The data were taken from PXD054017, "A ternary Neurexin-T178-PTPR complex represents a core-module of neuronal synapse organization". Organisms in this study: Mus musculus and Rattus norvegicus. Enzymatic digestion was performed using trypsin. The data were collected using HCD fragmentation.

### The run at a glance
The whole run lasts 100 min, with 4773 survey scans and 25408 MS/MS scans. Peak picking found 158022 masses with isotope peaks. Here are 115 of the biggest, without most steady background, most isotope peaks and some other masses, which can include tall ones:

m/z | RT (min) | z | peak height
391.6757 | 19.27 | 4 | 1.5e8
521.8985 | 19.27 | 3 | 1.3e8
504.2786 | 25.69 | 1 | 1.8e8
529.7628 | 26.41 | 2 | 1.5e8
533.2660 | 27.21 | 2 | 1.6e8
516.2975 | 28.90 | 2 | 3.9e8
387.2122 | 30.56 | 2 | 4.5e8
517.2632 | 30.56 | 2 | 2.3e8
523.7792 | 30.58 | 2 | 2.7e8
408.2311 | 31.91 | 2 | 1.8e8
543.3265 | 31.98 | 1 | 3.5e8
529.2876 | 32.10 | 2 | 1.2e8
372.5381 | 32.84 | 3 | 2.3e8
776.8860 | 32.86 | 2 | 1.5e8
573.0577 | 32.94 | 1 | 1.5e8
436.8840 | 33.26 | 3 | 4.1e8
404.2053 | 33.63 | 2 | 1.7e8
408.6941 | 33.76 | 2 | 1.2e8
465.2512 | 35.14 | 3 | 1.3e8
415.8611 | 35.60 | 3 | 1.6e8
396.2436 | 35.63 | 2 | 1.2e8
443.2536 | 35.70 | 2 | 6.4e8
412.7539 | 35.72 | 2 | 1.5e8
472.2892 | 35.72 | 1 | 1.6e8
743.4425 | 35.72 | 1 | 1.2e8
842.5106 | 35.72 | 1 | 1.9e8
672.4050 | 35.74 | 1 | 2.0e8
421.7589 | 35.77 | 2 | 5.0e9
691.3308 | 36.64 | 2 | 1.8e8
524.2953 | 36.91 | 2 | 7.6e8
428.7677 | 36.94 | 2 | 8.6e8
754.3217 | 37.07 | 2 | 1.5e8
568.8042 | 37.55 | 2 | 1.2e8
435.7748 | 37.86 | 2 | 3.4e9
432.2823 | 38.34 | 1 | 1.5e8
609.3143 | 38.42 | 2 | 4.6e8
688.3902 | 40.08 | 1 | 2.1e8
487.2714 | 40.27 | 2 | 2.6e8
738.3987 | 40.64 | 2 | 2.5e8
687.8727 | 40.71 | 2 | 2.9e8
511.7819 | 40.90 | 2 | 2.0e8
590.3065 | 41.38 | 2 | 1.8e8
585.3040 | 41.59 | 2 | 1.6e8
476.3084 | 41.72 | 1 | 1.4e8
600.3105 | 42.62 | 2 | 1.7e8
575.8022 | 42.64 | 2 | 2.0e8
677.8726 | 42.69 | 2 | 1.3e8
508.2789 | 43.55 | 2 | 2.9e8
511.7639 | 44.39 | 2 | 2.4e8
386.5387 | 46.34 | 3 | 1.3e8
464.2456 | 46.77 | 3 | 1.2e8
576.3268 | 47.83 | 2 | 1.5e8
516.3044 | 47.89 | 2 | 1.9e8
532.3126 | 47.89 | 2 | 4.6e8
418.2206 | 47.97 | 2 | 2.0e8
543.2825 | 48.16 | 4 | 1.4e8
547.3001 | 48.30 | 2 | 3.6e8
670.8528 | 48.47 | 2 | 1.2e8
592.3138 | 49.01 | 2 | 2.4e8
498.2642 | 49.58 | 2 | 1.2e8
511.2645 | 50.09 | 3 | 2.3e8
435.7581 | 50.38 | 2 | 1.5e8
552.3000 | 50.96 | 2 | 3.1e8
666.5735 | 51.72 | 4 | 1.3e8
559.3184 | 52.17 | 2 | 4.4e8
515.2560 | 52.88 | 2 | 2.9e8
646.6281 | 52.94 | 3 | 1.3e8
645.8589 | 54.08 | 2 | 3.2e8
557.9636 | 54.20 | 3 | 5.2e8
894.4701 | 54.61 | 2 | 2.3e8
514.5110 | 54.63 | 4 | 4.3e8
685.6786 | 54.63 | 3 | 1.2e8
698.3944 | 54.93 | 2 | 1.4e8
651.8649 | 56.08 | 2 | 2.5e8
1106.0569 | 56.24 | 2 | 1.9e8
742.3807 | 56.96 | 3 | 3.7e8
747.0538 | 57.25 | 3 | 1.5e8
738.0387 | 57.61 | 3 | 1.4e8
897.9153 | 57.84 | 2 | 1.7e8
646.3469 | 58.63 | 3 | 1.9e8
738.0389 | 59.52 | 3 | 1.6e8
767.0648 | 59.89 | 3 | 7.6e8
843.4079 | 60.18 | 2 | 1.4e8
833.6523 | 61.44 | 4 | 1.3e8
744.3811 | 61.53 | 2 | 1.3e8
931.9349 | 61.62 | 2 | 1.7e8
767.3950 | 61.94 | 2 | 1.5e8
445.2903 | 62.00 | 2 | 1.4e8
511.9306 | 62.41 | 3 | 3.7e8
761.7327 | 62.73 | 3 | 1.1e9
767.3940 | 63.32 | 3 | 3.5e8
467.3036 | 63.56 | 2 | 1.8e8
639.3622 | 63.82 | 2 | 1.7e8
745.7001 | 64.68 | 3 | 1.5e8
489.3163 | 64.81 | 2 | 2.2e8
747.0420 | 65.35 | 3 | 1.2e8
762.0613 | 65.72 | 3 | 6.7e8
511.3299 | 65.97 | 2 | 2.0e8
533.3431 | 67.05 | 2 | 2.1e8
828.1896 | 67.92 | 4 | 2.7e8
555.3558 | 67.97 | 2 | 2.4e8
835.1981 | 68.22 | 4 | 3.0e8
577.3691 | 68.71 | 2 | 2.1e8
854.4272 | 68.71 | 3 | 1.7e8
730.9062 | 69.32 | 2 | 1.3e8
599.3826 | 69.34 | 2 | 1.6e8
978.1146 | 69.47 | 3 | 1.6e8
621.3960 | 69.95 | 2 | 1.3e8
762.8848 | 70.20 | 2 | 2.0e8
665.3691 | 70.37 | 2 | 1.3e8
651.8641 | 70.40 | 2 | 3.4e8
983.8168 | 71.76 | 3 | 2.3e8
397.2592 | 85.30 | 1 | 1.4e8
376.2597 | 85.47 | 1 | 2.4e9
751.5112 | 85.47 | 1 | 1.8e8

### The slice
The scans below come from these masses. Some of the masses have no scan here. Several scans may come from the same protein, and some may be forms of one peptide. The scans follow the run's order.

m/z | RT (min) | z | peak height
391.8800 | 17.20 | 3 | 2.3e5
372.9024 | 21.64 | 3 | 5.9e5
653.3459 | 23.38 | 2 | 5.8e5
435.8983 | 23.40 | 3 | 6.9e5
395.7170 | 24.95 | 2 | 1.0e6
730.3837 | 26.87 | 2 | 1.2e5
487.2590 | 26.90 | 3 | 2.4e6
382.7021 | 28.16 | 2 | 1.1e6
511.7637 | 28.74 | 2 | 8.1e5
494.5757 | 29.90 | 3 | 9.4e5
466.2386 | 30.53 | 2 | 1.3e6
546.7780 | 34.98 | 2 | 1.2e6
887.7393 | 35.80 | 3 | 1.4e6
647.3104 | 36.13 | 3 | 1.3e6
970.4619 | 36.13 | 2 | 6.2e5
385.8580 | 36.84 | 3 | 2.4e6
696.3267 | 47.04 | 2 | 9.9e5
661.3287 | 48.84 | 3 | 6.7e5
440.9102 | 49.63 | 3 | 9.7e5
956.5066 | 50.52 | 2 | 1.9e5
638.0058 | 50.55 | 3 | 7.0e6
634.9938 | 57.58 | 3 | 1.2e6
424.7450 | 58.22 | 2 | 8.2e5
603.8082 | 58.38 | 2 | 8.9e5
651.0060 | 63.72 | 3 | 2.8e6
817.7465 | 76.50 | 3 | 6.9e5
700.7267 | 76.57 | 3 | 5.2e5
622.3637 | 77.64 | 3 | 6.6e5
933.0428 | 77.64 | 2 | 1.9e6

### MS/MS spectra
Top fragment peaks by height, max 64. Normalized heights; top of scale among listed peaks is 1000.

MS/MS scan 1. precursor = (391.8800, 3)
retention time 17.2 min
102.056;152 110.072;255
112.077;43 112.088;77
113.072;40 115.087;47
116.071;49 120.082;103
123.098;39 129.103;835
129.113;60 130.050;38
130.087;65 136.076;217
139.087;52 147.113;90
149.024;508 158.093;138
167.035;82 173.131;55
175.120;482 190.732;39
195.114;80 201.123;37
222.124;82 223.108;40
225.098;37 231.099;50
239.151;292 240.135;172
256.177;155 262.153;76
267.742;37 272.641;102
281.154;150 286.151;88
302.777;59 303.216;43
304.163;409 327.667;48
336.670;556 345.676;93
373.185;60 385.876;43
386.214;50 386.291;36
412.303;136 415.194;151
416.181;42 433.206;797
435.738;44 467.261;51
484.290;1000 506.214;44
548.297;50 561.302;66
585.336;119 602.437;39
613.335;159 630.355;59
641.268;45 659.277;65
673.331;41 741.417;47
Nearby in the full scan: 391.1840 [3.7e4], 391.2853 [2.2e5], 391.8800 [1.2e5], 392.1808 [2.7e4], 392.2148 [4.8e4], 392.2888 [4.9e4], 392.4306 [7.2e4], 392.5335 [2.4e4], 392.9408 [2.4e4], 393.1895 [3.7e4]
Proposed sequence: VRIDEKEER (secure)
Source protein: Roundabout guidance receptor 2 (Robo2, A0ABK0KW91, Rattus norvegicus)
Annotation:
| m/z | ion |
|---|---|
| 102.056 | imm. E |
| 112.088 | imm. R-NH3 |
| 129.113 | imm. R |
| 158.093 | y1-NH3+ |
| 175.120 | y1+ |
| 239.151 | b2-NH3+ |
| 256.177 | b2+ |
| 272.641 | y4-NH3++ |
| 281.154 | y4++ |
| 286.151 | y2-H2O+ |
| 304.163 | y2+ |
| 336.670 | y5-H2O++ |
| 345.676 | y5++ |
| 385.876 | precursor-H2O+++ |
| 386.214 | precursor-H2O+++ M+1 |
| 415.194 | y3-H2O+ |
| 416.181 | y3-NH3+ |
| 433.206 | y3+ |
| 435.738 | b7++ |
| 467.261 | b4-NH3+ |
| 484.290 | b4+ |
| 561.302 | y4+ |
| 585.336 | a5+ |
| 613.335 | b5+ |

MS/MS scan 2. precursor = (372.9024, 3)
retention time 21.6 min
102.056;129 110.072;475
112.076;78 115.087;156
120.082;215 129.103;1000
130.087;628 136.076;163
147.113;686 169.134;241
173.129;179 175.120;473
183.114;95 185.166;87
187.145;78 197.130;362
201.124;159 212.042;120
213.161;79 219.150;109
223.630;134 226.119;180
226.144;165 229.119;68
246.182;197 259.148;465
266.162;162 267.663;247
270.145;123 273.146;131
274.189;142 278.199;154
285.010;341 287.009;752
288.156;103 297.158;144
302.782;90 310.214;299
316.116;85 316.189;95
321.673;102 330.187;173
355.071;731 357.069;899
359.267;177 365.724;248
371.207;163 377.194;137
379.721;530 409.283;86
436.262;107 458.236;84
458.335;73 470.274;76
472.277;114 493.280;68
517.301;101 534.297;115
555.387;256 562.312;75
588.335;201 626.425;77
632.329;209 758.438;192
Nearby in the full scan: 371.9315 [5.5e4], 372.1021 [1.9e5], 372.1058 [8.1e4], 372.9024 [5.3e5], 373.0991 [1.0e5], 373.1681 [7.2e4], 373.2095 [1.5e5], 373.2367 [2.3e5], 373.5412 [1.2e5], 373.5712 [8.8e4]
Proposed sequence: HKPQAPVIVK (secure)
Source protein: Glutamate receptor ionotropic, kainate 2 (Grik2, P39087, Mus musculus)
Annotation:
| m/z | ion |
|---|---|
| 110.072 | imm. H |
| 129.103 | y1-H2O+ |
| 130.087 | y1-NH3+ |
| 147.113 | y1+ |
| 246.182 | y2+ |
| 266.162 | b2+ |
| 273.146 | b5-NH3++ |
| 278.199 | y5++ |
| 297.158 | internal PQA |
| 310.214 | internal PVI |
| 321.673 | b6-NH3++ |
| 330.187 | b6++ |
| 359.267 | y3+ |
| 371.207 | b7-NH3++ |
| 379.721 | b7++ |
| 409.283 | internal PVIV |
| 436.262 | b8++ |
| 458.335 | y4+ |
| 493.280 | internal PQAPV |
| 555.387 | y5+ |
| 562.312 | b5+ |
| 626.425 | y6+ |
| 758.438 | b7+ |

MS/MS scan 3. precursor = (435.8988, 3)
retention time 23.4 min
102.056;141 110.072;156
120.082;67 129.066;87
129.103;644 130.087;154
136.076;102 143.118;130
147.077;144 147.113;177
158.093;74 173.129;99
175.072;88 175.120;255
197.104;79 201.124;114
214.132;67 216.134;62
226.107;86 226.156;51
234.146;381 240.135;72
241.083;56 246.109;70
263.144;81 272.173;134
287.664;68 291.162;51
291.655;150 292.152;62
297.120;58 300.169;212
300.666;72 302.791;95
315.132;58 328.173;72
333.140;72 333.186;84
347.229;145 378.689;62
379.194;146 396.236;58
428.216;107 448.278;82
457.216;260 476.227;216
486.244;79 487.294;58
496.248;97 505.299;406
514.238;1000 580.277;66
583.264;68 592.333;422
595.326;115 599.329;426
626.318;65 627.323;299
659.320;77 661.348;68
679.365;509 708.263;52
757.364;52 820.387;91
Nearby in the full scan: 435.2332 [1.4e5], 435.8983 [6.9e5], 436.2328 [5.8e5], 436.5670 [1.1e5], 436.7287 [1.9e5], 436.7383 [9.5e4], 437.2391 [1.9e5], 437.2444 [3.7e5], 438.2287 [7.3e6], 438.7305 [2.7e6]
Proposed sequence: GRNEGLSSGTLSK (secure)
Source protein: Triple functional domain protein (Trio, F1M0Z1, Rattus norvegicus)
Annotation:
| m/z | ion |
|---|---|
| 102.056 | imm. E |
| 129.103 | y1-H2O+ |
| 130.087 | y1-NH3+ |
| 147.077 | internal SS-CO |
| 147.113 | y1+ |
| 173.129 | internal LS-CO |
| 175.072 | internal SS |
| 197.104 | b2-NH3+ |
| 201.124 | internal LS |
| 214.132 | b2+ |
| 216.134 | y2-H2O+ |
| 234.146 | y2+ |
| 246.109 | internal SGT |
| 287.664 | y6-H2O++ |
| 328.173 | b3+ |
| 333.140 | internal SSGT |
| 347.229 | y3+ |
| 448.278 | y4+ |
| 457.216 | b4+ |
| 486.244 | a5+ |
| 487.294 | y5-H2O+ |
| 505.299 | y5+ |
| 514.238 | b5+ |
| 592.333 | y6+ |
| 599.329 | a6+ |
| 627.323 | b6+ |
| 661.348 | y7-H2O+ |
| 679.365 | y7+ |

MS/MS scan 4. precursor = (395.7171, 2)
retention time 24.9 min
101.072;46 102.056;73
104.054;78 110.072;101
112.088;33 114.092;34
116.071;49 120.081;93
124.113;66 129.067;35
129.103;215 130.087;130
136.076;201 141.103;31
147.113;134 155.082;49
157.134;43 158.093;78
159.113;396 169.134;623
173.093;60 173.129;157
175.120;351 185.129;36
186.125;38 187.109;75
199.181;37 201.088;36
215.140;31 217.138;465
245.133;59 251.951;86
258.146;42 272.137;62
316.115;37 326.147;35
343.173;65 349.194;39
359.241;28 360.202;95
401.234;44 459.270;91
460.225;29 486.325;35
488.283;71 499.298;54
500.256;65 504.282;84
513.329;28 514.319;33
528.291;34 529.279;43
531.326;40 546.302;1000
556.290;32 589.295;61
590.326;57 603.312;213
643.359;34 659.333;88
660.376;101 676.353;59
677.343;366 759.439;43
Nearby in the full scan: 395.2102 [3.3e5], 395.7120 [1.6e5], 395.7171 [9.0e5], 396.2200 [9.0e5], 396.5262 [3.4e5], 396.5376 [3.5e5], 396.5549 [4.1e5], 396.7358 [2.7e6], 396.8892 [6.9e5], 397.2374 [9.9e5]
Proposed sequence: IMSVANR (secure)
Source protein: Triple functional domain protein (Trio, F1M0Z1, Rattus norvegicus)
Annotation:
| m/z | ion |
|---|---|
| 104.054 | imm. M |
| 112.088 | imm. R-NH3 |
| 158.093 | y1-NH3+ |
| 159.113 | internal SV-CO |
| 175.120 | y1+ |
| 187.109 | internal SV |
| 217.138 | a2+ |
| 245.133 | b2+ |
| 258.146 | internal SVA |
| 272.137 | y2-NH3+ |
| 343.173 | y3-NH3+ |
| 360.202 | y3+ |
| 459.270 | y4+ |
| 528.291 | y5-H2O+ |
| 529.279 | y5-NH3+ |
| 546.302 | y5+ |
| 659.333 | y6-H2O+ |
| 677.343 | y6+ |

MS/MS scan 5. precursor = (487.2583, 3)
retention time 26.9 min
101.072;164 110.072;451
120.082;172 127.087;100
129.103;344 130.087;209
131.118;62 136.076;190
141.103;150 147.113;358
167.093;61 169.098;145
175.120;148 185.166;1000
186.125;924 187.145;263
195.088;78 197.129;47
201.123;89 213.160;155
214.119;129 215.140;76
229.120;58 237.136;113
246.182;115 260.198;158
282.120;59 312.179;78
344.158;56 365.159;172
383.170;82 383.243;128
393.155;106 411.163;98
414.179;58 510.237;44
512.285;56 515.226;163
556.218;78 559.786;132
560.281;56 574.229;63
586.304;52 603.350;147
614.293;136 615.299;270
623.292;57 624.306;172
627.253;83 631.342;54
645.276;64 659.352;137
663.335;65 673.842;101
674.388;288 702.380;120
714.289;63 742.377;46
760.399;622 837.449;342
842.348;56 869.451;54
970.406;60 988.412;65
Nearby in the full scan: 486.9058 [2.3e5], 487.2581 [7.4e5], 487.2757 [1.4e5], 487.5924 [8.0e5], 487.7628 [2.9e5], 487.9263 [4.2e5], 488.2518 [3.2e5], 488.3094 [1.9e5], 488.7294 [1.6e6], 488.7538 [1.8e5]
Proposed sequence: LVESGHYASQQIK (secure)
Source protein: Triple functional domain protein (Trio, F1M0Z1, Rattus norvegicus)
Annotation:
| m/z | ion |
|---|---|
| 101.072 | imm. Q |
| 110.072 | imm. H |
| 129.103 | y1-H2O+ |
| 130.087 | y1-NH3+ |
| 136.076 | imm. Y |
| 147.113 | y1+ |
| 185.166 | a2+ |
| 213.160 | b2+ |
| 260.198 | y2+ |
| 282.120 | internal SGH |
| 344.158 | internal SQQ |
| 411.163 | internal ESGH |
| 559.786 | y10++ |
| 603.350 | y5+ |
| 615.299 | y11-H2O++ |
| 624.306 | y11++ |
| 673.842 | y12++ |
| 674.388 | y6+ |
| 837.449 | y7+ |

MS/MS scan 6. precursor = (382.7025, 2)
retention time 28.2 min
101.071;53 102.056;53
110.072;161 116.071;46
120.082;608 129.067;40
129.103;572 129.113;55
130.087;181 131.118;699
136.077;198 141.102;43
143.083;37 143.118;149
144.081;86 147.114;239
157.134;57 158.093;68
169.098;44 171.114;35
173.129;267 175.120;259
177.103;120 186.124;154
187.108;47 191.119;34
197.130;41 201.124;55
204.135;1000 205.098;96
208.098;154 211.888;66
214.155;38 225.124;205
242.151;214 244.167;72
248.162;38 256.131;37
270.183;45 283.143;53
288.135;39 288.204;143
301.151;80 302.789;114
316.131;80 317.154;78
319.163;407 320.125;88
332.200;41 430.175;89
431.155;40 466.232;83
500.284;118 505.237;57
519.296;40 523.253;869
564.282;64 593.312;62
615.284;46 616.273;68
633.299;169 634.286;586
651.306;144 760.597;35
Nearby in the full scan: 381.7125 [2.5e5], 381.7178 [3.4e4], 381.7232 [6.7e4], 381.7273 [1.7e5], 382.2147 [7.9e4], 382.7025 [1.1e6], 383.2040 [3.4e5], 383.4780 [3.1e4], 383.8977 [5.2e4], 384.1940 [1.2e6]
Proposed sequence: LQGFDGK (secure)
Source protein: Triple functional domain protein (Trio, F1M0Z1, Rattus norvegicus)
Annotation:
| m/z | ion |
|---|---|
| 101.071 | imm. Q |
| 120.082 | imm. F |
| 129.103 | y1-H2O+ |
| 130.087 | y1-NH3+ |
| 147.114 | y1+ |
| 177.103 | internal GF-CO |
| 186.124 | y2-H2O+ |
| 187.108 | y2-NH3+ |
| 204.135 | y2+ |
| 205.098 | internal GF |
| 214.155 | a2+ |
| 225.124 | b2-NH3+ |
| 242.151 | b2+ |
| 301.151 | y3-H2O+ |
| 317.154 | y6-H2O++ |
| 319.163 | y3+ |
| 320.125 | internal GFD |
| 466.232 | y4+ |
| 523.253 | y5+ |
| 633.299 | y6-H2O+ |
| 634.286 | y6-NH3+ |
| 651.306 | y6+ |

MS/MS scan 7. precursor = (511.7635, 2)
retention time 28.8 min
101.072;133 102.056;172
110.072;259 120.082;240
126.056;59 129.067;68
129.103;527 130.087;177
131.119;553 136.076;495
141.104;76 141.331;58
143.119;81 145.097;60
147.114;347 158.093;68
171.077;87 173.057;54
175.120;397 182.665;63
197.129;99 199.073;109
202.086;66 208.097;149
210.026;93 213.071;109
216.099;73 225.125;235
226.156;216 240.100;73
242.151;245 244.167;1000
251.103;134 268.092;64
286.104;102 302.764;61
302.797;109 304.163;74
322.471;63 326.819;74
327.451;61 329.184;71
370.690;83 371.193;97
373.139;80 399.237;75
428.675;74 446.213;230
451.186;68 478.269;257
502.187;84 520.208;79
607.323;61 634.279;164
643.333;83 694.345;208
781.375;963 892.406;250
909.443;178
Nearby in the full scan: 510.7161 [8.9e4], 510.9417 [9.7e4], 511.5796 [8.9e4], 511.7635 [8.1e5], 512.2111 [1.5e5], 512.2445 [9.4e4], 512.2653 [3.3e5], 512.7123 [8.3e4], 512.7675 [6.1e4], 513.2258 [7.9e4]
Proposed sequence: IQSSESFPK (secure)
Source protein: Triple functional domain protein (Trio, F1M0Z1, Rattus norvegicus)
Annotation:
| m/z | ion |
|---|---|
| 101.072 | imm. Q |
| 102.056 | imm. E |
| 120.082 | imm. F |
| 129.103 | y1-H2O+ |
| 130.087 | y1-NH3+ |
| 147.114 | y1+ |
| 216.099 | internal QS |
| 225.125 | b2-NH3+ |
| 226.156 | y2-H2O+ |
| 242.151 | b2+ |
| 244.167 | y2+ |
| 304.163 | y5++ |
| 329.184 | b3+ |
| 446.213 | y8-H2O++ |
| 451.186 | internal SESF |
| 478.269 | y4+ |
| 694.345 | y6+ |
| 781.375 | y7+ |
| 892.406 | y8-NH3+ |
| 909.443 | y8+ |

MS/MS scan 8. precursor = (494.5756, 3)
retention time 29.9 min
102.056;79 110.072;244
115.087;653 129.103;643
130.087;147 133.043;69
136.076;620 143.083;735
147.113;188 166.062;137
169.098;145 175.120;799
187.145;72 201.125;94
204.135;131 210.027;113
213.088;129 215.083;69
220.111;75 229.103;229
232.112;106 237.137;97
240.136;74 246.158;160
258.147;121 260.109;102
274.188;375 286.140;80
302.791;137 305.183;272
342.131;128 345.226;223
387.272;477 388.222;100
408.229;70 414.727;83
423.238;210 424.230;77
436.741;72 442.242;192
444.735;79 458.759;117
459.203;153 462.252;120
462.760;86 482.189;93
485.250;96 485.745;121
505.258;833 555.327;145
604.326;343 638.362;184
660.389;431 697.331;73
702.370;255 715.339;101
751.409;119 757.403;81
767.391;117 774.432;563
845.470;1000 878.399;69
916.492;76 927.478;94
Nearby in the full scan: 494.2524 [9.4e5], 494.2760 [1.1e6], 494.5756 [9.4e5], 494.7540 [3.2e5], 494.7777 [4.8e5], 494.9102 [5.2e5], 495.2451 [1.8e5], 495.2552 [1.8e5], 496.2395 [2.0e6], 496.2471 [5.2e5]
Proposed sequence: SKPDEGTYVC(cam)VAR (secure)
Source protein: Roundabout guidance receptor 2 (Robo2, A0ABK0KW91, Rattus norvegicus)
Annotation:
| m/z | ion |
|---|---|
| 102.056 | imm. E |
| 133.043 | imm. C(cam) |
| 136.076 | imm. Y |
| 175.120 | y1+ |
| 246.158 | y2+ |
| 342.131 | internal PDE |
| 345.226 | y3+ |
| 505.258 | y4+ |
| 604.326 | y5+ |
| 767.391 | y6+ |
| 878.399 | b8+ |

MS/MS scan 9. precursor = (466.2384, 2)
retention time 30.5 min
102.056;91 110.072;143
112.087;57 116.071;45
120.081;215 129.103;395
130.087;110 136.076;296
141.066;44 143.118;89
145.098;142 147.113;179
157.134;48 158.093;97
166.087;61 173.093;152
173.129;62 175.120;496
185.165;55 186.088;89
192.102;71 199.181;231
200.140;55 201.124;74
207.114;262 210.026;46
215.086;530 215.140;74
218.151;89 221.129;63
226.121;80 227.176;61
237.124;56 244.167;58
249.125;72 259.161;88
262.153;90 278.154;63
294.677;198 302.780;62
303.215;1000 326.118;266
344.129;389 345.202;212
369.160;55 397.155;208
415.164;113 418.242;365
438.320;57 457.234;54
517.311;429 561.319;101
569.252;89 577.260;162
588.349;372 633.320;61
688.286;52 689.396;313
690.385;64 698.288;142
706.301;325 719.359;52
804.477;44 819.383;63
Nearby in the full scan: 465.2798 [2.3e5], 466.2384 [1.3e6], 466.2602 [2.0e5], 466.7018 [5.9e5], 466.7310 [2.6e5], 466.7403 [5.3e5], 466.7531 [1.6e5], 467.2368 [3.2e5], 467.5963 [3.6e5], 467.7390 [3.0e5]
Proposed sequence: C(pyrocam)VTAVDKR (favoured)
Source protein: Triple functional domain protein (Trio, F1M0Z1, Rattus norvegicus), if the peptide is right
Annotation:
| m/z | ion |
|---|---|
| 112.087 | imm. R-NH3 |
| 145.098 | internal TA-CO |
| 158.093 | y1-NH3+ |
| 173.093 | internal TA |
| 173.129 | internal VT-CO |
| 175.120 | y1+ |
| 201.124 | internal VT |
| 215.086 | a2+ |
| 259.161 | y4++ |
| 294.677 | y5++ |
| 303.215 | y2+ |
| 326.118 | b3-H2O+ |
| 344.129 | b3+ |
| 345.202 | y6++ |
| 397.155 | b4-H2O+ |
| 415.164 | b4+ |
| 418.242 | y3+ |
| 457.234 | precursor-H2O++ |
| 517.311 | y4+ |
| 588.349 | y5+ |
| 689.396 | y6+ |

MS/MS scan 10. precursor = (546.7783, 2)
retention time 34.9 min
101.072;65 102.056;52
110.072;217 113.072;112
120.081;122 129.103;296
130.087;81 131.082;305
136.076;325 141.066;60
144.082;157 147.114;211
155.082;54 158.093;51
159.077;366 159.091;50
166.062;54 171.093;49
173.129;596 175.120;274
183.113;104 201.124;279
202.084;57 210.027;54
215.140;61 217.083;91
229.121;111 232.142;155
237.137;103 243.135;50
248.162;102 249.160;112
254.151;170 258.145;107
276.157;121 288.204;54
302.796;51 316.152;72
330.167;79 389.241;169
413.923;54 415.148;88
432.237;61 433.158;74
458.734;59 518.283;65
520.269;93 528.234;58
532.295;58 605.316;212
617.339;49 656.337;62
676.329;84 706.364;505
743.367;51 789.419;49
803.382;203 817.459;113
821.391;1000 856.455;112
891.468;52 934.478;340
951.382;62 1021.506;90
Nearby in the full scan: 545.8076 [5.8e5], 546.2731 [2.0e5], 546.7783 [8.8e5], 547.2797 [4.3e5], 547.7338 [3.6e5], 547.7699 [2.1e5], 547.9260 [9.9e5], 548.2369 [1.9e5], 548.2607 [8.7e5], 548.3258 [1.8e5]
Proposed sequence: ASLDTSELEK (secure)
Source protein: Triple functional domain protein (Trio, F1M0Z1, Rattus norvegicus)
Annotation:
| m/z | ion |
|---|---|
| 102.056 | imm. E |
| 129.103 | y1-H2O+ |
| 130.087 | y1-NH3+ |
| 131.082 | a2+ |
| 141.066 | b2-H2O+ |
| 147.114 | y1+ |
| 159.077 | b2+ |
| 173.129 | internal SL-CO |
| 183.113 | internal SL-H2O |
| 201.124 | internal SL |
| 215.140 | internal EL-CO |
| 217.083 | internal DT |
| 229.121 | internal LD |
| 243.135 | internal EL |
| 254.151 | b3-H2O+ |
| 258.145 | y2-H2O+ |
| 276.157 | y2+ |
| 316.152 | internal SLD |
| 330.167 | internal LDT |
| 389.241 | y3+ |
| 433.158 | internal DTSE |
| 458.734 | y8-H2O++ |
| 518.283 | y4+ |
| 605.316 | y5+ |
| 706.364 | y6+ |
| 803.382 | y7-H2O+ |
| 821.391 | y7+ |
| 934.478 | y8+ |
| 1021.506 | y9+ |

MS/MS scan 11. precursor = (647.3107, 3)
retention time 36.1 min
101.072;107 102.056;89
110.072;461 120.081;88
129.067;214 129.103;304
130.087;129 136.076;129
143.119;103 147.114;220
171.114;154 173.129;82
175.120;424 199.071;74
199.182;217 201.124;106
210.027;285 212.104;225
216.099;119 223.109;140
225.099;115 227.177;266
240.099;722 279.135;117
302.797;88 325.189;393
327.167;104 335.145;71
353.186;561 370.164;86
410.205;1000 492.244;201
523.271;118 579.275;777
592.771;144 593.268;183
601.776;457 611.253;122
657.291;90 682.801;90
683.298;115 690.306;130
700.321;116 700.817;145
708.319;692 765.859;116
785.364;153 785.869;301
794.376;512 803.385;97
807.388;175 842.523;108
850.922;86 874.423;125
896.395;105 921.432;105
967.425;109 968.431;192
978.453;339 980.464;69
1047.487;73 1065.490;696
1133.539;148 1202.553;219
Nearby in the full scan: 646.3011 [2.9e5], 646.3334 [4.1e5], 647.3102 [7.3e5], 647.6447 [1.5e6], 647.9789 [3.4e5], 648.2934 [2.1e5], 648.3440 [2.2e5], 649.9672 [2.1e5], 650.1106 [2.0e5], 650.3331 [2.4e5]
Proposed sequence: (pyro)-QQIGLSQHSGNVESSTER (secure)
Source protein: Roundabout guidance receptor 2 (Robo2, A0ABK0KW91, Rattus norvegicus)
Annotation:
| m/z | ion |
|---|---|
| 101.072 | imm. Q |
| 102.056 | imm. E |
| 110.072 | imm. H |
| 143.119 | internal IG-CO |
| 171.114 | internal IG |
| 173.129 | internal LS-CO |
| 175.120 | y1+ |
| 201.124 | internal LS |
| 212.104 | a2+ |
| 216.099 | internal SQ |
| 225.099 | internal HS |
| 240.099 | b2+ |
| 325.189 | a3+ |
| 353.186 | b3+ |
| 410.205 | b4+ |
| 492.244 | y4+ |
| 579.275 | y5+ |
| 592.771 | y11-H2O++ |
| 593.268 | y11-NH3++ |
| 601.776 | y11++ |
| 657.291 | y12-NH3++ |
| 690.306 | y6-H2O+ |
| 700.321 | y13-H2O++ |
| 700.817 | y13-H2O++ M+1 |
| 708.319 | y6+ |
| 765.859 | y14++ |
| 785.364 | y15-H2O++ |
| 785.869 | y15-NH3++ |
| 794.376 | y15++ |
| 807.388 | y7+ |
| 850.922 | y16++ |
| 921.432 | y8+ |
| 978.453 | y9+ |
| 1065.490 | y10+ |
| 1133.539 | b11+ |
| 1202.553 | y11+ |

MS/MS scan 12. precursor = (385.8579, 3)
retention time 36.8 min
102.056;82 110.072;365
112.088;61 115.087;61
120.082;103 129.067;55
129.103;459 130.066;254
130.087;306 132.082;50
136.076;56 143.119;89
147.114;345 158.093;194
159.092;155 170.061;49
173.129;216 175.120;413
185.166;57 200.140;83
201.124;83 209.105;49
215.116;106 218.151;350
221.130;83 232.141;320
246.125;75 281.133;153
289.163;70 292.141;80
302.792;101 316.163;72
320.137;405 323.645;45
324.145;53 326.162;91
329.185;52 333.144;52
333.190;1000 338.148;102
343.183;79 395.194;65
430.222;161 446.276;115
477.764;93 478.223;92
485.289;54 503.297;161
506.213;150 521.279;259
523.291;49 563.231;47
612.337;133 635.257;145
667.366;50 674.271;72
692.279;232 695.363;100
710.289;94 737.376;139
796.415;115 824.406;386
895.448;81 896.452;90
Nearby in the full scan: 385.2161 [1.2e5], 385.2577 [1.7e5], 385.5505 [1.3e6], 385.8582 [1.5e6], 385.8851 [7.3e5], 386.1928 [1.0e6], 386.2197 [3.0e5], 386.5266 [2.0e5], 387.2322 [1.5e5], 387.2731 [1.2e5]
Proposed sequence: EAHWEGLTGR (secure)
Source protein: Glutamate receptor ionotropic, kainate 2 (Grik2, P39087, Mus musculus)
Annotation:
| m/z | ion |
|---|---|
| 102.056 | a1+ |
| 110.072 | imm. H |
| 112.088 | imm. R-NH3 |
| 158.093 | y1-NH3+ |
| 159.092 | imm. W |
| 175.120 | y1+ |
| 209.105 | internal AH |
| 215.116 | y2-NH3+ |
| 232.141 | y2+ |
| 316.163 | y3-NH3+ |
| 320.137 | b3-H2O+ |
| 324.145 | internal HW |
| 329.185 | internal GLTG |
| 333.190 | y3+ |
| 338.148 | b3+ |
| 446.276 | y4+ |
| 485.289 | y5-H2O+ |
| 503.297 | y5+ |
| 506.213 | b4-H2O+ |
| 635.257 | b5-H2O+ |
| 692.279 | b6-H2O+ |
| 710.289 | b6+ |

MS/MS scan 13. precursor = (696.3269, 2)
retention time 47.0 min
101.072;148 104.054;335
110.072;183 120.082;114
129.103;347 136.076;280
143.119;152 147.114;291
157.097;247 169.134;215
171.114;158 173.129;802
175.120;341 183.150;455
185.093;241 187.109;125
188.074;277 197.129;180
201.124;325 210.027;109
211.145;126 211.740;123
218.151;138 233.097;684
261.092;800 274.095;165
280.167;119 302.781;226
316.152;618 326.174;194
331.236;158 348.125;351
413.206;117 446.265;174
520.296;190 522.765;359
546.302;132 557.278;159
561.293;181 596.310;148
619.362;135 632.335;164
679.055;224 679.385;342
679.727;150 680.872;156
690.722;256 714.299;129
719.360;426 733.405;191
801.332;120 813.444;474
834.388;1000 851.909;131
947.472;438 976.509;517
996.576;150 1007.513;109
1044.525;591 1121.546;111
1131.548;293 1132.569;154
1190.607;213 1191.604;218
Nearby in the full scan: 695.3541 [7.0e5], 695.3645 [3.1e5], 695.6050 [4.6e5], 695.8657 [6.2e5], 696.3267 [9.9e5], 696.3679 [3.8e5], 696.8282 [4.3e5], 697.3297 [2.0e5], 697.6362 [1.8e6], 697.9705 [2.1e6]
Proposed sequence: MESPIDSADDLAK (secure)
Source protein: Glutamate receptor ionotropic, kainate 2 (Grik2, P39087, Mus musculus) (or a close relative)
Annotation:
| m/z | ion |
|---|---|
| 104.054 | imm. M |
| 129.103 | y1-H2O+ |
| 147.114 | y1+ |
| 201.124 | y2-NH3+ |
| 218.151 | y2+ |
| 233.097 | a2+ |
| 261.092 | b2+ |
| 326.174 | internal PID |
| 331.236 | y3+ |
| 348.125 | b3+ |
| 413.206 | internal SPID |
| 446.265 | y4+ |
| 522.765 | y10++ |
| 557.278 | y11-H2O++ |
| 561.293 | y5+ |
| 632.335 | y6+ |
| 719.360 | y7+ |
| 834.388 | y8+ |
| 947.472 | y9+ |
| 1044.525 | y10+ |
Further peaks fit a co-eluting peptide: TVDVYGHVTLMR (2+), giving y1+ 175.120, b3+ 316.152, y4+ 520.296, y5+ 619.362, y7+ 813.444, y8+ 976.509, y10+ 1190.607

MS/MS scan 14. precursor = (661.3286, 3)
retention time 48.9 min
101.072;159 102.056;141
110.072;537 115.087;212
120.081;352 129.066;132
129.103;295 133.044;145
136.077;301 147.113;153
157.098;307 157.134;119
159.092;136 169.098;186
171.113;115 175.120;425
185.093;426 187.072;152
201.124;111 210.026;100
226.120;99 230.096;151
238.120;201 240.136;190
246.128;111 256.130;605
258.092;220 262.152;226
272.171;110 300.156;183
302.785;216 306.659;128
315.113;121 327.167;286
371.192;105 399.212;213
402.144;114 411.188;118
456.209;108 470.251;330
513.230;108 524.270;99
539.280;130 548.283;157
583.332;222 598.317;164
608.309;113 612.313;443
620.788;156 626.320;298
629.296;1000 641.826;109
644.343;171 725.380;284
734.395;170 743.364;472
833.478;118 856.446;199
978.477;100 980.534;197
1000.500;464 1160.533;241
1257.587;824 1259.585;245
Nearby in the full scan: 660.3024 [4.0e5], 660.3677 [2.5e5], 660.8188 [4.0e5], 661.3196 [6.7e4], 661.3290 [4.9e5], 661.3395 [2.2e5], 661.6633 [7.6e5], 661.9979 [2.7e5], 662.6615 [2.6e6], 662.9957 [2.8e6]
Proposed sequence: SPAAEGLVPC(cam)GSLC(cam)IAHSR (secure)
Source protein: Triple functional domain protein (Trio, F1M0Z1, Rattus norvegicus)
Annotation:
| m/z | ion |
|---|---|
| 102.056 | imm. E |
| 110.072 | imm. H |
| 133.044 | imm. C(cam) |
| 157.098 | a2+ |
| 169.098 | internal PA |
| 171.113 | internal GL |
| 175.120 | y1+ |
| 185.093 | b2+ |
| 187.072 | internal EG |
| 201.124 | internal SL |
| 230.096 | internal PC(cam)-CO |
| 238.120 | b3-H2O+ |
| 240.136 | internal PAA |
| 256.130 | b3+ |
| 258.092 | internal PC(cam) |
| 262.152 | y2+ |
| 300.156 | internal EGL |
| 315.113 | internal PC(cam)G |
| 327.167 | b4+ |
| 371.192 | internal AEGL |
| 399.212 | y3+ |
| 402.144 | internal PC(cam)GS |
| 456.209 | b5+ |
| 470.251 | y4+ |
| 513.230 | b6+ |
| 539.280 | internal PAAEGL |
| 583.332 | y5+ |
| 598.317 | a7+ |
| 608.309 | b7-H2O+ |
| 620.788 | y11-NH3++ |
| 626.320 | b7+ |
| 629.296 | y11++ |
| 725.380 | b8+ |
| 743.364 | y6+ |
| 856.446 | y7+ |
| 1000.500 | y9+ |
| 1160.533 | y10+ |
| 1257.587 | y11+ |

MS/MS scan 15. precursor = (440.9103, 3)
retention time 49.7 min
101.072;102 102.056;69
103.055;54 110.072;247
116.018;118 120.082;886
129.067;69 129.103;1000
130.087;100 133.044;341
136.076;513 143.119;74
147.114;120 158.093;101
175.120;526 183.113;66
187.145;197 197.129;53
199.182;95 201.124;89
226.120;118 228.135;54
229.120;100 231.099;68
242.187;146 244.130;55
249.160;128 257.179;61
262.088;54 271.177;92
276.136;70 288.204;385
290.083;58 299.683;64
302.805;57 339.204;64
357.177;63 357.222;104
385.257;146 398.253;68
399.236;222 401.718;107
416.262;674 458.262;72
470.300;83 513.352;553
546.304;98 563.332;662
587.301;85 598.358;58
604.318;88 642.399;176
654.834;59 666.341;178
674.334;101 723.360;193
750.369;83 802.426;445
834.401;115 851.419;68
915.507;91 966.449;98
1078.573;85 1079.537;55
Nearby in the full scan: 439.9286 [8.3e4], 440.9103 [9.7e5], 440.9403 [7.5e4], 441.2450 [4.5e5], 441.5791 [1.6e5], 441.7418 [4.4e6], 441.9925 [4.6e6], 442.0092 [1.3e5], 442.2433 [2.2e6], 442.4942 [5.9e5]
Proposed sequence: LKLDQC(cam)FQLR (secure)
Source protein: Triple functional domain protein (Trio, F1M0Z1, Rattus norvegicus) (or a close relative)
Annotation:
| m/z | ion |
|---|---|
| 101.072 | imm. Q |
| 120.082 | imm. F |
| 133.044 | imm. C(cam) |
| 158.093 | y1-NH3+ |
| 175.120 | y1+ |
| 201.124 | internal LD-CO |
| 229.120 | internal LD |
| 242.187 | b2+ |
| 271.177 | y2-NH3+ |
| 276.136 | internal FQ |
| 288.204 | y2+ |
| 299.683 | b5++ |
| 357.177 | internal LDQ |
| 398.253 | y3-H2O+ |
| 399.236 | y3-NH3+ |
| 416.262 | y3+ |
| 470.300 | b4+ |
| 546.304 | y4-NH3+ |
| 563.332 | y4+ |
| 598.358 | b5+ |
| 604.318 | y9++ |
| 723.360 | y5+ |
| 834.401 | y6-NH3+ |
| 851.419 | y6+ |
| 966.449 | y7+ |
| 1079.537 | y8+ |
Further peaks fit a co-eluting peptide: VDKITEYLC(cam)EPLRK (4+), giving y1+ 147.114, y4+ 513.352, y5+ 642.399, y6+ 802.426, y7+ 915.507, y8+ 1078.573

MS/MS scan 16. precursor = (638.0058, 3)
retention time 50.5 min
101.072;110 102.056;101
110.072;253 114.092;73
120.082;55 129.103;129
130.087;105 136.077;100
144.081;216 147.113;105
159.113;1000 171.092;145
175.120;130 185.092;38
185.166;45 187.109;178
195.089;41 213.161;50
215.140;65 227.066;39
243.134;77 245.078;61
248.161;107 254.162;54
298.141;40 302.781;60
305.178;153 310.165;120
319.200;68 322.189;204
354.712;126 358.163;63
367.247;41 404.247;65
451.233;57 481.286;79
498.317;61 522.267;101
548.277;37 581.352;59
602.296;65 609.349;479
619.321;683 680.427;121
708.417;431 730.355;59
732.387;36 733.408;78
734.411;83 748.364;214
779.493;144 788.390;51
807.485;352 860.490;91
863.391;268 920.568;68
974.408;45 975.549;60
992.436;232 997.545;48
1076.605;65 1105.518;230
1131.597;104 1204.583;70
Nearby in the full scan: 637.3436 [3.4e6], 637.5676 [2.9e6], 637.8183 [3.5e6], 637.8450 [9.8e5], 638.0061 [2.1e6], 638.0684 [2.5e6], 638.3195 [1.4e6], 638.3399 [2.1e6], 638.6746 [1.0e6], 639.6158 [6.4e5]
Proposed sequence: RPINQVVLEDEPAEFR (secure)
Source protein: Roundabout guidance receptor 2 (Robo2, A0ABK0KW91, Rattus norvegicus)
Annotation:
| m/z | ion |
|---|---|
| 101.072 | imm. Q |
| 102.056 | imm. E |
| 120.082 | imm. F |
| 175.120 | y1+ |
| 185.166 | internal VL-CO |
| 213.161 | internal VL |
| 215.140 | internal LE-CO |
| 227.066 | internal ED-H2O |
| 243.134 | internal LE |
| 245.078 | internal ED |
| 254.162 | b2+ |
| 298.141 | internal EPA |
| 305.178 | b5++ |
| 310.165 | y5++ |
| 322.189 | y2+ |
| 354.712 | b6++ |
| 358.163 | internal LED |
| 367.247 | b3+ |
| 404.247 | b7++ |
| 451.233 | y3+ |
| 481.286 | b4+ |
| 522.267 | y4+ |
| 581.352 | a5+ |
| 602.296 | y5-NH3+ |
| 609.349 | b5+ |
| 619.321 | y5+ |
| 680.427 | a6+ |
| 708.417 | b6+ |
| 730.355 | y6-H2O+ |
| 748.364 | y6+ |
| 779.493 | a7+ |
| 807.485 | b7+ |
| 863.391 | y7+ |
| 920.568 | b8+ |
| 992.436 | y8+ |
| 1105.518 | y9+ |
| 1204.583 | y10+ |

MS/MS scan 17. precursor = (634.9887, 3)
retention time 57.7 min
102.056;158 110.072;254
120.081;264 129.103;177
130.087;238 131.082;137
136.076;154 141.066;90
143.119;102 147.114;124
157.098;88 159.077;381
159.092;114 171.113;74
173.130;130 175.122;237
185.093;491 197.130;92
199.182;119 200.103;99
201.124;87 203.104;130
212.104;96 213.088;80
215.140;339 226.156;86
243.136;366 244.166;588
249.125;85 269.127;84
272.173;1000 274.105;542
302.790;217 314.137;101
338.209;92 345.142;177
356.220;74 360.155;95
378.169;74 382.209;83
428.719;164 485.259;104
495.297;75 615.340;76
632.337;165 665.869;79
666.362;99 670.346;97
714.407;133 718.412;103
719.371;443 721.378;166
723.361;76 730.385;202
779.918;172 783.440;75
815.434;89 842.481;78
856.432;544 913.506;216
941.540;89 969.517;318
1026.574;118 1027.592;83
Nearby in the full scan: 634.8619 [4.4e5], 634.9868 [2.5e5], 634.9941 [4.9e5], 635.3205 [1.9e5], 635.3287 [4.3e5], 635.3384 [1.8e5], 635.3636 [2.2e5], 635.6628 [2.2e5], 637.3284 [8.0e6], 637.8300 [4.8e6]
Proposed sequence: TGDAVETFILHSSSPSVR (probable)
Source protein: Triple functional domain protein (Trio, F1M0Z1, Rattus norvegicus)
Annotation:
| m/z | ion |
|---|---|
| 102.056 | imm. E |
| 110.072 | imm. H |
| 120.081 | imm. F |
| 131.082 | a2+ |
| 141.066 | b2-H2O+ |
| 143.119 | internal AV-CO |
| 157.098 | internal SP-CO |
| 159.077 | b2+ |
| 171.113 | internal AV |
| 175.122 | y1+ |
| 185.093 | internal SP |
| 249.125 | internal TF |
| 274.105 | b3+ |
| 345.142 | b4+ |
| 360.155 | internal ETF-H2O |
| 378.169 | internal ETF |
| 428.719 | y8++ |
| 485.259 | y9++ |
| 615.340 | y11++ |
| 632.337 | y6+ |
| 665.869 | y12++ |
| 719.371 | y7+ |
| 721.378 | y13-H2O++ |
| 723.361 | b14++ |
| 730.385 | y13++ |
| 779.918 | y14++ |
| 815.434 | y15++ |
| 856.432 | y8+ |
| 969.517 | y9+ |

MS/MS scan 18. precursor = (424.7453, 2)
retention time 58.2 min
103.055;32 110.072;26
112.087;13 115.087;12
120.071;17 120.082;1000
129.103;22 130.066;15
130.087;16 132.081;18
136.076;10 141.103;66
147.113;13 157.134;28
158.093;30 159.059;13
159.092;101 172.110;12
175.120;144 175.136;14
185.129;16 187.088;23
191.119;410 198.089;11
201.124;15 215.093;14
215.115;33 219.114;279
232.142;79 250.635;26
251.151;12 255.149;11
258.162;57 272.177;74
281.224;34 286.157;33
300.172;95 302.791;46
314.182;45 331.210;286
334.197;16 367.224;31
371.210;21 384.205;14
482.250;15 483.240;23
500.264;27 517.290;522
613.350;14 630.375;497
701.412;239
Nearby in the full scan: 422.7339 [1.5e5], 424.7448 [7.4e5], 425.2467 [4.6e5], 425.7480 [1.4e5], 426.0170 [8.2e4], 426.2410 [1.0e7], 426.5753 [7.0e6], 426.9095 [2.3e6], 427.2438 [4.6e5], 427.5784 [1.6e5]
Proposed sequence: FALWVGR (secure)
Source protein: Triple functional domain protein (Trio, F1M0Z1, Rattus norvegicus)
Annotation:
| m/z | ion |
|---|---|
| 112.087 | imm. R-NH3 |
| 120.082 | imm. F |
| 157.134 | internal AL-CO |
| 158.093 | y1-NH3+ |
| 159.092 | imm. W |
| 175.120 | y1+ |
| 185.129 | internal AL |
| 191.119 | a2+ |
| 215.115 | y2-NH3+ |
| 219.114 | b2+ |
| 232.142 | y2+ |
| 250.635 | y4-NH3++ |
| 258.162 | internal WV-CO |
| 272.177 | internal LW-CO |
| 286.157 | internal WV |
| 300.172 | internal LW |
| 331.210 | y3+ |
| 371.210 | internal ALW |
| 500.264 | b4-H2O+ |
| 517.290 | y4+ |
| 613.350 | y5-NH3+ |
| 630.375 | y5+ |
| 701.412 | y6+ |

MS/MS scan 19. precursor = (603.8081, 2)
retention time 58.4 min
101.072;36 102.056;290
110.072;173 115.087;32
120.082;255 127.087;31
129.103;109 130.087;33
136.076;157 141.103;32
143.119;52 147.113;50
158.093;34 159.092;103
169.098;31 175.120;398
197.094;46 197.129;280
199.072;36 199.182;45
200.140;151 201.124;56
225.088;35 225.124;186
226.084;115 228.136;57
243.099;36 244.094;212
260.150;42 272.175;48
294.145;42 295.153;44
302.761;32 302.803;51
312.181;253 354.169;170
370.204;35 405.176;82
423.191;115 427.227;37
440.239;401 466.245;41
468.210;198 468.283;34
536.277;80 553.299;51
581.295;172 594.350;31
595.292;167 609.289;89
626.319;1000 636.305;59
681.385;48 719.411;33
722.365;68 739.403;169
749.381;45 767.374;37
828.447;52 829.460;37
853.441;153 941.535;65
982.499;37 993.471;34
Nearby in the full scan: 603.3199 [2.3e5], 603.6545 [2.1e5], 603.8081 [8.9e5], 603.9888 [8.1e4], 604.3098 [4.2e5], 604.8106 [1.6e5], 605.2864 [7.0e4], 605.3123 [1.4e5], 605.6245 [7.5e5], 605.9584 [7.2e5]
Proposed sequence: (pyro)-QLENIWQHR (secure)
Source protein: Triple functional domain protein (Trio, F1M0Z1, Rattus norvegicus)
Annotation:
| m/z | ion |
|---|---|
| 101.072 | imm. Q |
| 102.056 | imm. E |
| 110.072 | imm. H |
| 158.093 | y1-NH3+ |
| 159.092 | imm. W |
| 175.120 | y1+ |
| 197.129 | a2+ |
| 200.140 | internal NI-CO |
| 225.124 | b2+ |
| 226.084 | internal EN-H2O |
| 228.136 | internal NI |
| 244.094 | internal EN |
| 295.153 | y2-NH3+ |
| 312.181 | y2+ |
| 354.169 | b3+ |
| 370.204 | y5++ |
| 427.227 | y6++ |
| 440.239 | y3+ |
| 468.210 | b4+ |
| 553.299 | a5+ |
| 581.295 | b5+ |
| 595.292 | precursor-NH3++ |
| 609.289 | y4-NH3+ |
| 626.319 | y4+ |
| 739.403 | y5+ |
| 767.374 | b6+ |
| 853.441 | y6+ |
| 982.499 | y7+ |

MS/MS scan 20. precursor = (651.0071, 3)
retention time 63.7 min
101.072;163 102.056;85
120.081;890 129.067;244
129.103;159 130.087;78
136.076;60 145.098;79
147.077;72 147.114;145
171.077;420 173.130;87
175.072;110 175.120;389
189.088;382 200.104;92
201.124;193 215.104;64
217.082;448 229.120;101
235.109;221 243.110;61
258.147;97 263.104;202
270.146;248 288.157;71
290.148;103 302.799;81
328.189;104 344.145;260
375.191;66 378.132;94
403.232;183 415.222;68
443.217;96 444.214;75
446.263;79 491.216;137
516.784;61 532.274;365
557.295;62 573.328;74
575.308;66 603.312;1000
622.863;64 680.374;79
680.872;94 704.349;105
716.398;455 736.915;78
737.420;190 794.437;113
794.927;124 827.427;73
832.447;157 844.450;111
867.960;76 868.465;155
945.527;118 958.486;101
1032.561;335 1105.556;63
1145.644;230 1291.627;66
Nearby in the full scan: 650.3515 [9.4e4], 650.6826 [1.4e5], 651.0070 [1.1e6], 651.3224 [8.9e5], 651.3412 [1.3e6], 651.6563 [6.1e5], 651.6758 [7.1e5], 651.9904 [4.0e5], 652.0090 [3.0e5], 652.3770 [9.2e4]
Proposed sequence: TDFDLDVISLKEEGLEK (secure)
Source protein: Glutamate receptor ionotropic, kainate 2 (Grik2, P39087, Mus musculus)
Annotation:
| m/z | ion |
|---|---|
| 102.056 | imm. E |
| 120.081 | imm. F |
| 129.103 | y1-H2O+ |
| 130.087 | y1-NH3+ |
| 147.114 | y1+ |
| 189.088 | a2+ |
| 217.082 | b2+ |
| 258.147 | y2-H2O+ |
| 288.157 | y5++ |
| 328.189 | internal LDV |
| 344.145 | internal DLD |
| 378.132 | internal DFD |
| 415.222 | internal DVIS |
| 443.217 | internal DLDV |
| 444.214 | internal KEEG |
| 446.263 | y4+ |
| 491.216 | internal DFDL |
| 516.784 | y9++ |
| 557.295 | y5-H2O+ |
| 573.328 | y10++ |
| 575.308 | y5+ |
| 622.863 | y11++ |
| 680.374 | y12++ |
| 680.872 | y12++ M+1 |
| 704.349 | y6+ |
| 736.915 | y13++ |
| 794.437 | y14++ |
| 832.447 | y7+ |
| 867.960 | y15++ |
| 868.465 | y15++ M+1 |
| 945.527 | y8+ |
| 1032.561 | y9+ |
| 1145.644 | y10+ |
Further peaks fit a co-eluting peptide: SSLSSAQADFNQLAELDR (3+), giving b2+ 175.072, y1+ 175.120, y2+ 290.148, b4+ 375.191, y3+ 403.232, y4+ 532.274, y5+ 603.312, y6+ 716.398, y7+ 844.450, y11+ 1291.627

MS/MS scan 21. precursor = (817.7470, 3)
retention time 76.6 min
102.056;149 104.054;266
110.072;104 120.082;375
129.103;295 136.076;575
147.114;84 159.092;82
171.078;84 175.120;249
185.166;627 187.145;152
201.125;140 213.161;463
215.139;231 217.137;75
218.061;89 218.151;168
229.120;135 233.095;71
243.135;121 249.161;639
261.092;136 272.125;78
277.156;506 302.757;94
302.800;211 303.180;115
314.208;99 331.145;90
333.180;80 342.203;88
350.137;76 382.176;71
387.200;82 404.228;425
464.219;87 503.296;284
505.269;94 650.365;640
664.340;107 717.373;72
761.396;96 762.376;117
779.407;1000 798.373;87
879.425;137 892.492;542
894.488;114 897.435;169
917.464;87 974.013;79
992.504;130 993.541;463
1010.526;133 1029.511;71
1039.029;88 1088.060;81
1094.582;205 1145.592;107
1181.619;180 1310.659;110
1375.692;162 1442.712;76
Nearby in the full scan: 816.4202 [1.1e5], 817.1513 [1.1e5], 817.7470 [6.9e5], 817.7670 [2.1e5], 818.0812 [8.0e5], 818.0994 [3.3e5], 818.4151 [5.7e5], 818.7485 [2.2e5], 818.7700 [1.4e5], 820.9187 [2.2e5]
Proposed sequence: VLTSDYAFLMESTTIEFVTQR (secure)
Source protein: Glutamate receptor ionotropic, kainate 2 (Grik2, P39087, Mus musculus)
Annotation:
| m/z | ion |
|---|---|
| 102.056 | imm. E |
| 104.054 | imm. M |
| 120.082 | imm. F |
| 136.076 | imm. Y |
| 175.120 | y1+ |
| 185.166 | a2+ |
| 187.145 | internal LT-CO |
| 201.125 | internal VT |
| 213.161 | b2+ |
| 215.139 | internal LT |
| 233.095 | internal ME-CO |
| 243.135 | internal IE |
| 261.092 | internal ME |
| 303.180 | y2+ |
| 314.208 | b3+ |
| 350.137 | internal DYA |
| 382.176 | internal YAF |
| 387.200 | y3-NH3+ |
| 404.228 | y3+ |
| 503.296 | y4+ |
| 650.365 | y5+ |
| 761.396 | y6-H2O+ |
| 762.376 | y6-NH3+ |
| 779.407 | y6+ |
| 879.425 | b8-H2O+ |
| 892.492 | y7+ |
| 897.435 | b8+ |
| 992.504 | b9-H2O+ |
| 993.541 | y8+ |
| 1010.526 | b9+ |
| 1094.582 | y9+ |
| 1181.619 | y10+ |
| 1310.659 | y11+ |

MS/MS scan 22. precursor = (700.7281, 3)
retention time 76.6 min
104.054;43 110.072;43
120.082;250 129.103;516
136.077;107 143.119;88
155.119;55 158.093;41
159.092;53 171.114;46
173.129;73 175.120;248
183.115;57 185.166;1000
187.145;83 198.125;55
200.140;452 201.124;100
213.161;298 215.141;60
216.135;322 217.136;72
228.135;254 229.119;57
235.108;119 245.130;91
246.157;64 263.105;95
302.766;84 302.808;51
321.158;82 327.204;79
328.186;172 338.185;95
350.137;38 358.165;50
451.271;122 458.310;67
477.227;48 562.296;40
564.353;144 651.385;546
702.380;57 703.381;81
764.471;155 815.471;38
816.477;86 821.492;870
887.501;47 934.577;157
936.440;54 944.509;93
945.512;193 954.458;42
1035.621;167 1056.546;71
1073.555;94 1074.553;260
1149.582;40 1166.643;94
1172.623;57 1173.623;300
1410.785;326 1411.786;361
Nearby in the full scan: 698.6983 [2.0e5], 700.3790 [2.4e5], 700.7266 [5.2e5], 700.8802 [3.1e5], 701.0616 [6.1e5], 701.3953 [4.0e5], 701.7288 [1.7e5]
Proposed sequence: VIDFSKPFMTLGISILYR (secure)
Source protein: Glutamate receptor ionotropic, kainate 2 (Grik2, P39087, Mus musculus) (or a close relative)
Annotation:
| m/z | ion |
|---|---|
| 104.054 | imm. M |
| 120.082 | imm. F |
| 136.077 | imm. Y |
| 143.119 | internal LG-CO |
| 158.093 | y1-NH3+ |
| 171.114 | internal LG |
| 173.129 | internal IS-CO |
| 175.120 | y1+ |
| 183.115 | internal IS-H2O |
| 185.166 | a2+ |
| 187.145 | internal TL-CO |
| 198.125 | internal SK-H2O |
| 201.124 | internal IS |
| 213.161 | b2+ |
| 215.141 | internal TL |
| 216.135 | internal SK |
| 217.136 | internal PF-CO |
| 229.119 | internal ID |
| 235.108 | internal FS |
| 245.130 | internal PF |
| 263.105 | internal DF |
| 321.158 | y2-NH3+ |
| 328.186 | b3+ |
| 338.185 | y2+ |
| 350.137 | internal DFS |
| 451.271 | y3+ |
| 562.296 | b5+ |
| 564.353 | y4+ |
| 651.385 | y5+ |
| 764.471 | y6+ |
| 821.492 | y7+ |
| 934.577 | y8+ |
| 944.509 | y16++ |
| 1035.621 | y9+ |
| 1149.582 | b10-NH3+ |
| 1410.785 | y12+ |
| 1411.786 | y12+ M+1 |
Further peaks fit a co-eluting peptide: NIVEEIEDLVAR (2+), giving b2+ 228.135, y2+ 246.157, b3+ 327.204, y4+ 458.310, y6+ 702.380, y7+ 815.471, y9+ 1073.555, y10+ 1172.623

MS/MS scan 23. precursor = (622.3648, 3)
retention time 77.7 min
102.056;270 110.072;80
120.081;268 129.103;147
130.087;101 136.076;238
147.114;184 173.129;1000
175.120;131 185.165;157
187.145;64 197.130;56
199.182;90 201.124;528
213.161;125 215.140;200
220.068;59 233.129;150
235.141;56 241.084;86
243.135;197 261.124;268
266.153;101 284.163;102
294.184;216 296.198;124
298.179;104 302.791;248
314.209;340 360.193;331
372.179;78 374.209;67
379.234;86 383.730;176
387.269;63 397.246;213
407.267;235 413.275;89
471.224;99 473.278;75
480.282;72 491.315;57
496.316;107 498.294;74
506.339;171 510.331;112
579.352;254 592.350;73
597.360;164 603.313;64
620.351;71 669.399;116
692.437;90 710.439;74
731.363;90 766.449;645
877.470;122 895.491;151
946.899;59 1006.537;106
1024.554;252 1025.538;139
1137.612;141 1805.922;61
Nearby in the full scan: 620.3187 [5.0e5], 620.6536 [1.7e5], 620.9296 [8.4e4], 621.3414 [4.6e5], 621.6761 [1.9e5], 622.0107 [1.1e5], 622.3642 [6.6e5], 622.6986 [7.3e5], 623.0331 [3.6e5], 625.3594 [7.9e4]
Proposed sequence: SLIVTTILEEPYVLFK (secure)
Source protein: Glutamate receptor ionotropic, kainate 2 (Grik2, P39087, Mus musculus)
Annotation:
| m/z | ion |
|---|---|
| 102.056 | imm. E |
| 120.081 | imm. F |
| 129.103 | y1-H2O+ |
| 130.087 | y1-NH3+ |
| 136.076 | imm. Y |
| 147.114 | y1+ |
| 173.129 | a2+ |
| 185.165 | internal IV-CO |
| 187.145 | internal TI-CO |
| 197.130 | internal TI-H2O |
| 201.124 | b2+ |
| 213.161 | internal IV |
| 215.140 | internal TI |
| 233.129 | internal PY-CO |
| 243.135 | internal LE |
| 261.124 | internal PY |
| 294.184 | y2+ |
| 296.198 | b3-H2O+ |
| 314.209 | b3+ |
| 360.193 | internal PYV |
| 372.179 | internal LEE |
| 383.730 | y6++ |
| 407.267 | y3+ |
| 413.275 | b4+ |
| 473.278 | internal PYVL |
| 496.316 | b5-H2O+ |
| 506.339 | y4+ |
| 597.360 | b6-H2O+ |
| 620.351 | internal PYVLF |
| 669.399 | y5+ |
| 710.439 | b7-H2O+ |
| 766.449 | y6+ |
| 877.470 | y7-H2O+ |
| 895.491 | y7+ |
| 1006.537 | y8-H2O+ |
| 1024.554 | y8+ |
| 1137.612 | y9+ |

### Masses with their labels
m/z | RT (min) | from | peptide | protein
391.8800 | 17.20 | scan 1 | VRIDEKEER | Robo2
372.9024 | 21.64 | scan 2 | HKPQAPVIVK | Grik2
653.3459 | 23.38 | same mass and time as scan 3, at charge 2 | GRNEGLSSGTLSK | Trio
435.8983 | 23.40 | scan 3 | GRNEGLSSGTLSK | Trio
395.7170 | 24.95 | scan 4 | IMSVANR | Trio
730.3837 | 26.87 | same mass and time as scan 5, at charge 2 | LVESGHYASQQIK | Trio
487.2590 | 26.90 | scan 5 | LVESGHYASQQIK | Trio
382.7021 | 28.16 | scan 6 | LQGFDGK | Trio
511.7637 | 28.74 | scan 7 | IQSSESFPK | Trio
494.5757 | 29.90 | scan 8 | SKPDEGTYVC(cam)VAR | Robo2
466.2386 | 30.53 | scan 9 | C(pyrocam)VTAVDKR (uncertain) | Trio, if the peptide is right
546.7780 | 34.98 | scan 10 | ASLDTSELEK | Trio
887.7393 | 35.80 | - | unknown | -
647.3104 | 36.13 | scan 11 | (pyro)-QQIGLSQHSGNVESSTER | Robo2
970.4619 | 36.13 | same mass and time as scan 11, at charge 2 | (pyro)-QQIGLSQHSGNVESSTER | Robo2
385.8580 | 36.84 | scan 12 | EAHWEGLTGR | Grik2
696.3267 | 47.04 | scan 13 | MESPIDSADDLAK | Grik2 (or a close relative)
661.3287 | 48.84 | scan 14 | SPAAEGLVPC(cam)GSLC(cam)IAHSR | Trio
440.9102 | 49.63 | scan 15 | LKLDQC(cam)FQLR | Trio (or a close relative)
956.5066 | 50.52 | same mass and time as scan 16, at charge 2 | RPINQVVLEDEPAEFR | Robo2
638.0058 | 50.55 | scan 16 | RPINQVVLEDEPAEFR | Robo2
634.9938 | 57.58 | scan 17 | TGDAVETFILHSSSPSVR | Trio
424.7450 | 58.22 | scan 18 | FALWVGR | Trio
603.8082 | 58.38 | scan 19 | (pyro)-QLENIWQHR | Trio
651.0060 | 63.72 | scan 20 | TDFDLDVISLKEEGLEK | Grik2
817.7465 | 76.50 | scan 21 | VLTSDYAFLMESTTIEFVTQR | Grik2
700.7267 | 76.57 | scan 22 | VIDFSKPFMTLGISILYR | Grik2 (or a close relative)
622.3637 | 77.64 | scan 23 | SLIVTTILEEPYVLFK | Grik2
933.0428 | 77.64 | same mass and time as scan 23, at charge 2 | SLIVTTILEEPYVLFK | Grik2

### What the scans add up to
- Scans 1, 8, 11 and 16: 4 peptides of Roundabout guidance receptor 2 (Robo2, A0ABK0KW91, Rattus norvegicus). These scans cover residues 101-113, 172-180, 230-245 and 1372-1389 of its 1514 residues.
- Scans 2, 12, 13, 20, 21, 22 and 23: 7 peptides of Glutamate receptor ionotropic, kainate 2 (Grik2, P39087, Mus musculus). These scans cover residues 365-374, 385-401, 432-447, 526-543, 664-676, 728-748 and 877-886 of its 908 residues. 2 of the peptides could also come from a close relative.
- Scans 3, 4, 5, 6, 7, 10, 14, 15, 17, 18 and 19: 11 peptides of Triple functional domain protein (Trio, F1M0Z1, Rattus norvegicus). These scans cover residues 286-294, 334-343, 401-420, 550-558, 1555-1561, 1704-1722, 1834-1846, 2122-2131, 2152-2158 and 2243-2260 of its 3100 residues. 1 of the peptides could also come from a close relative. Scan 9 may belong here too.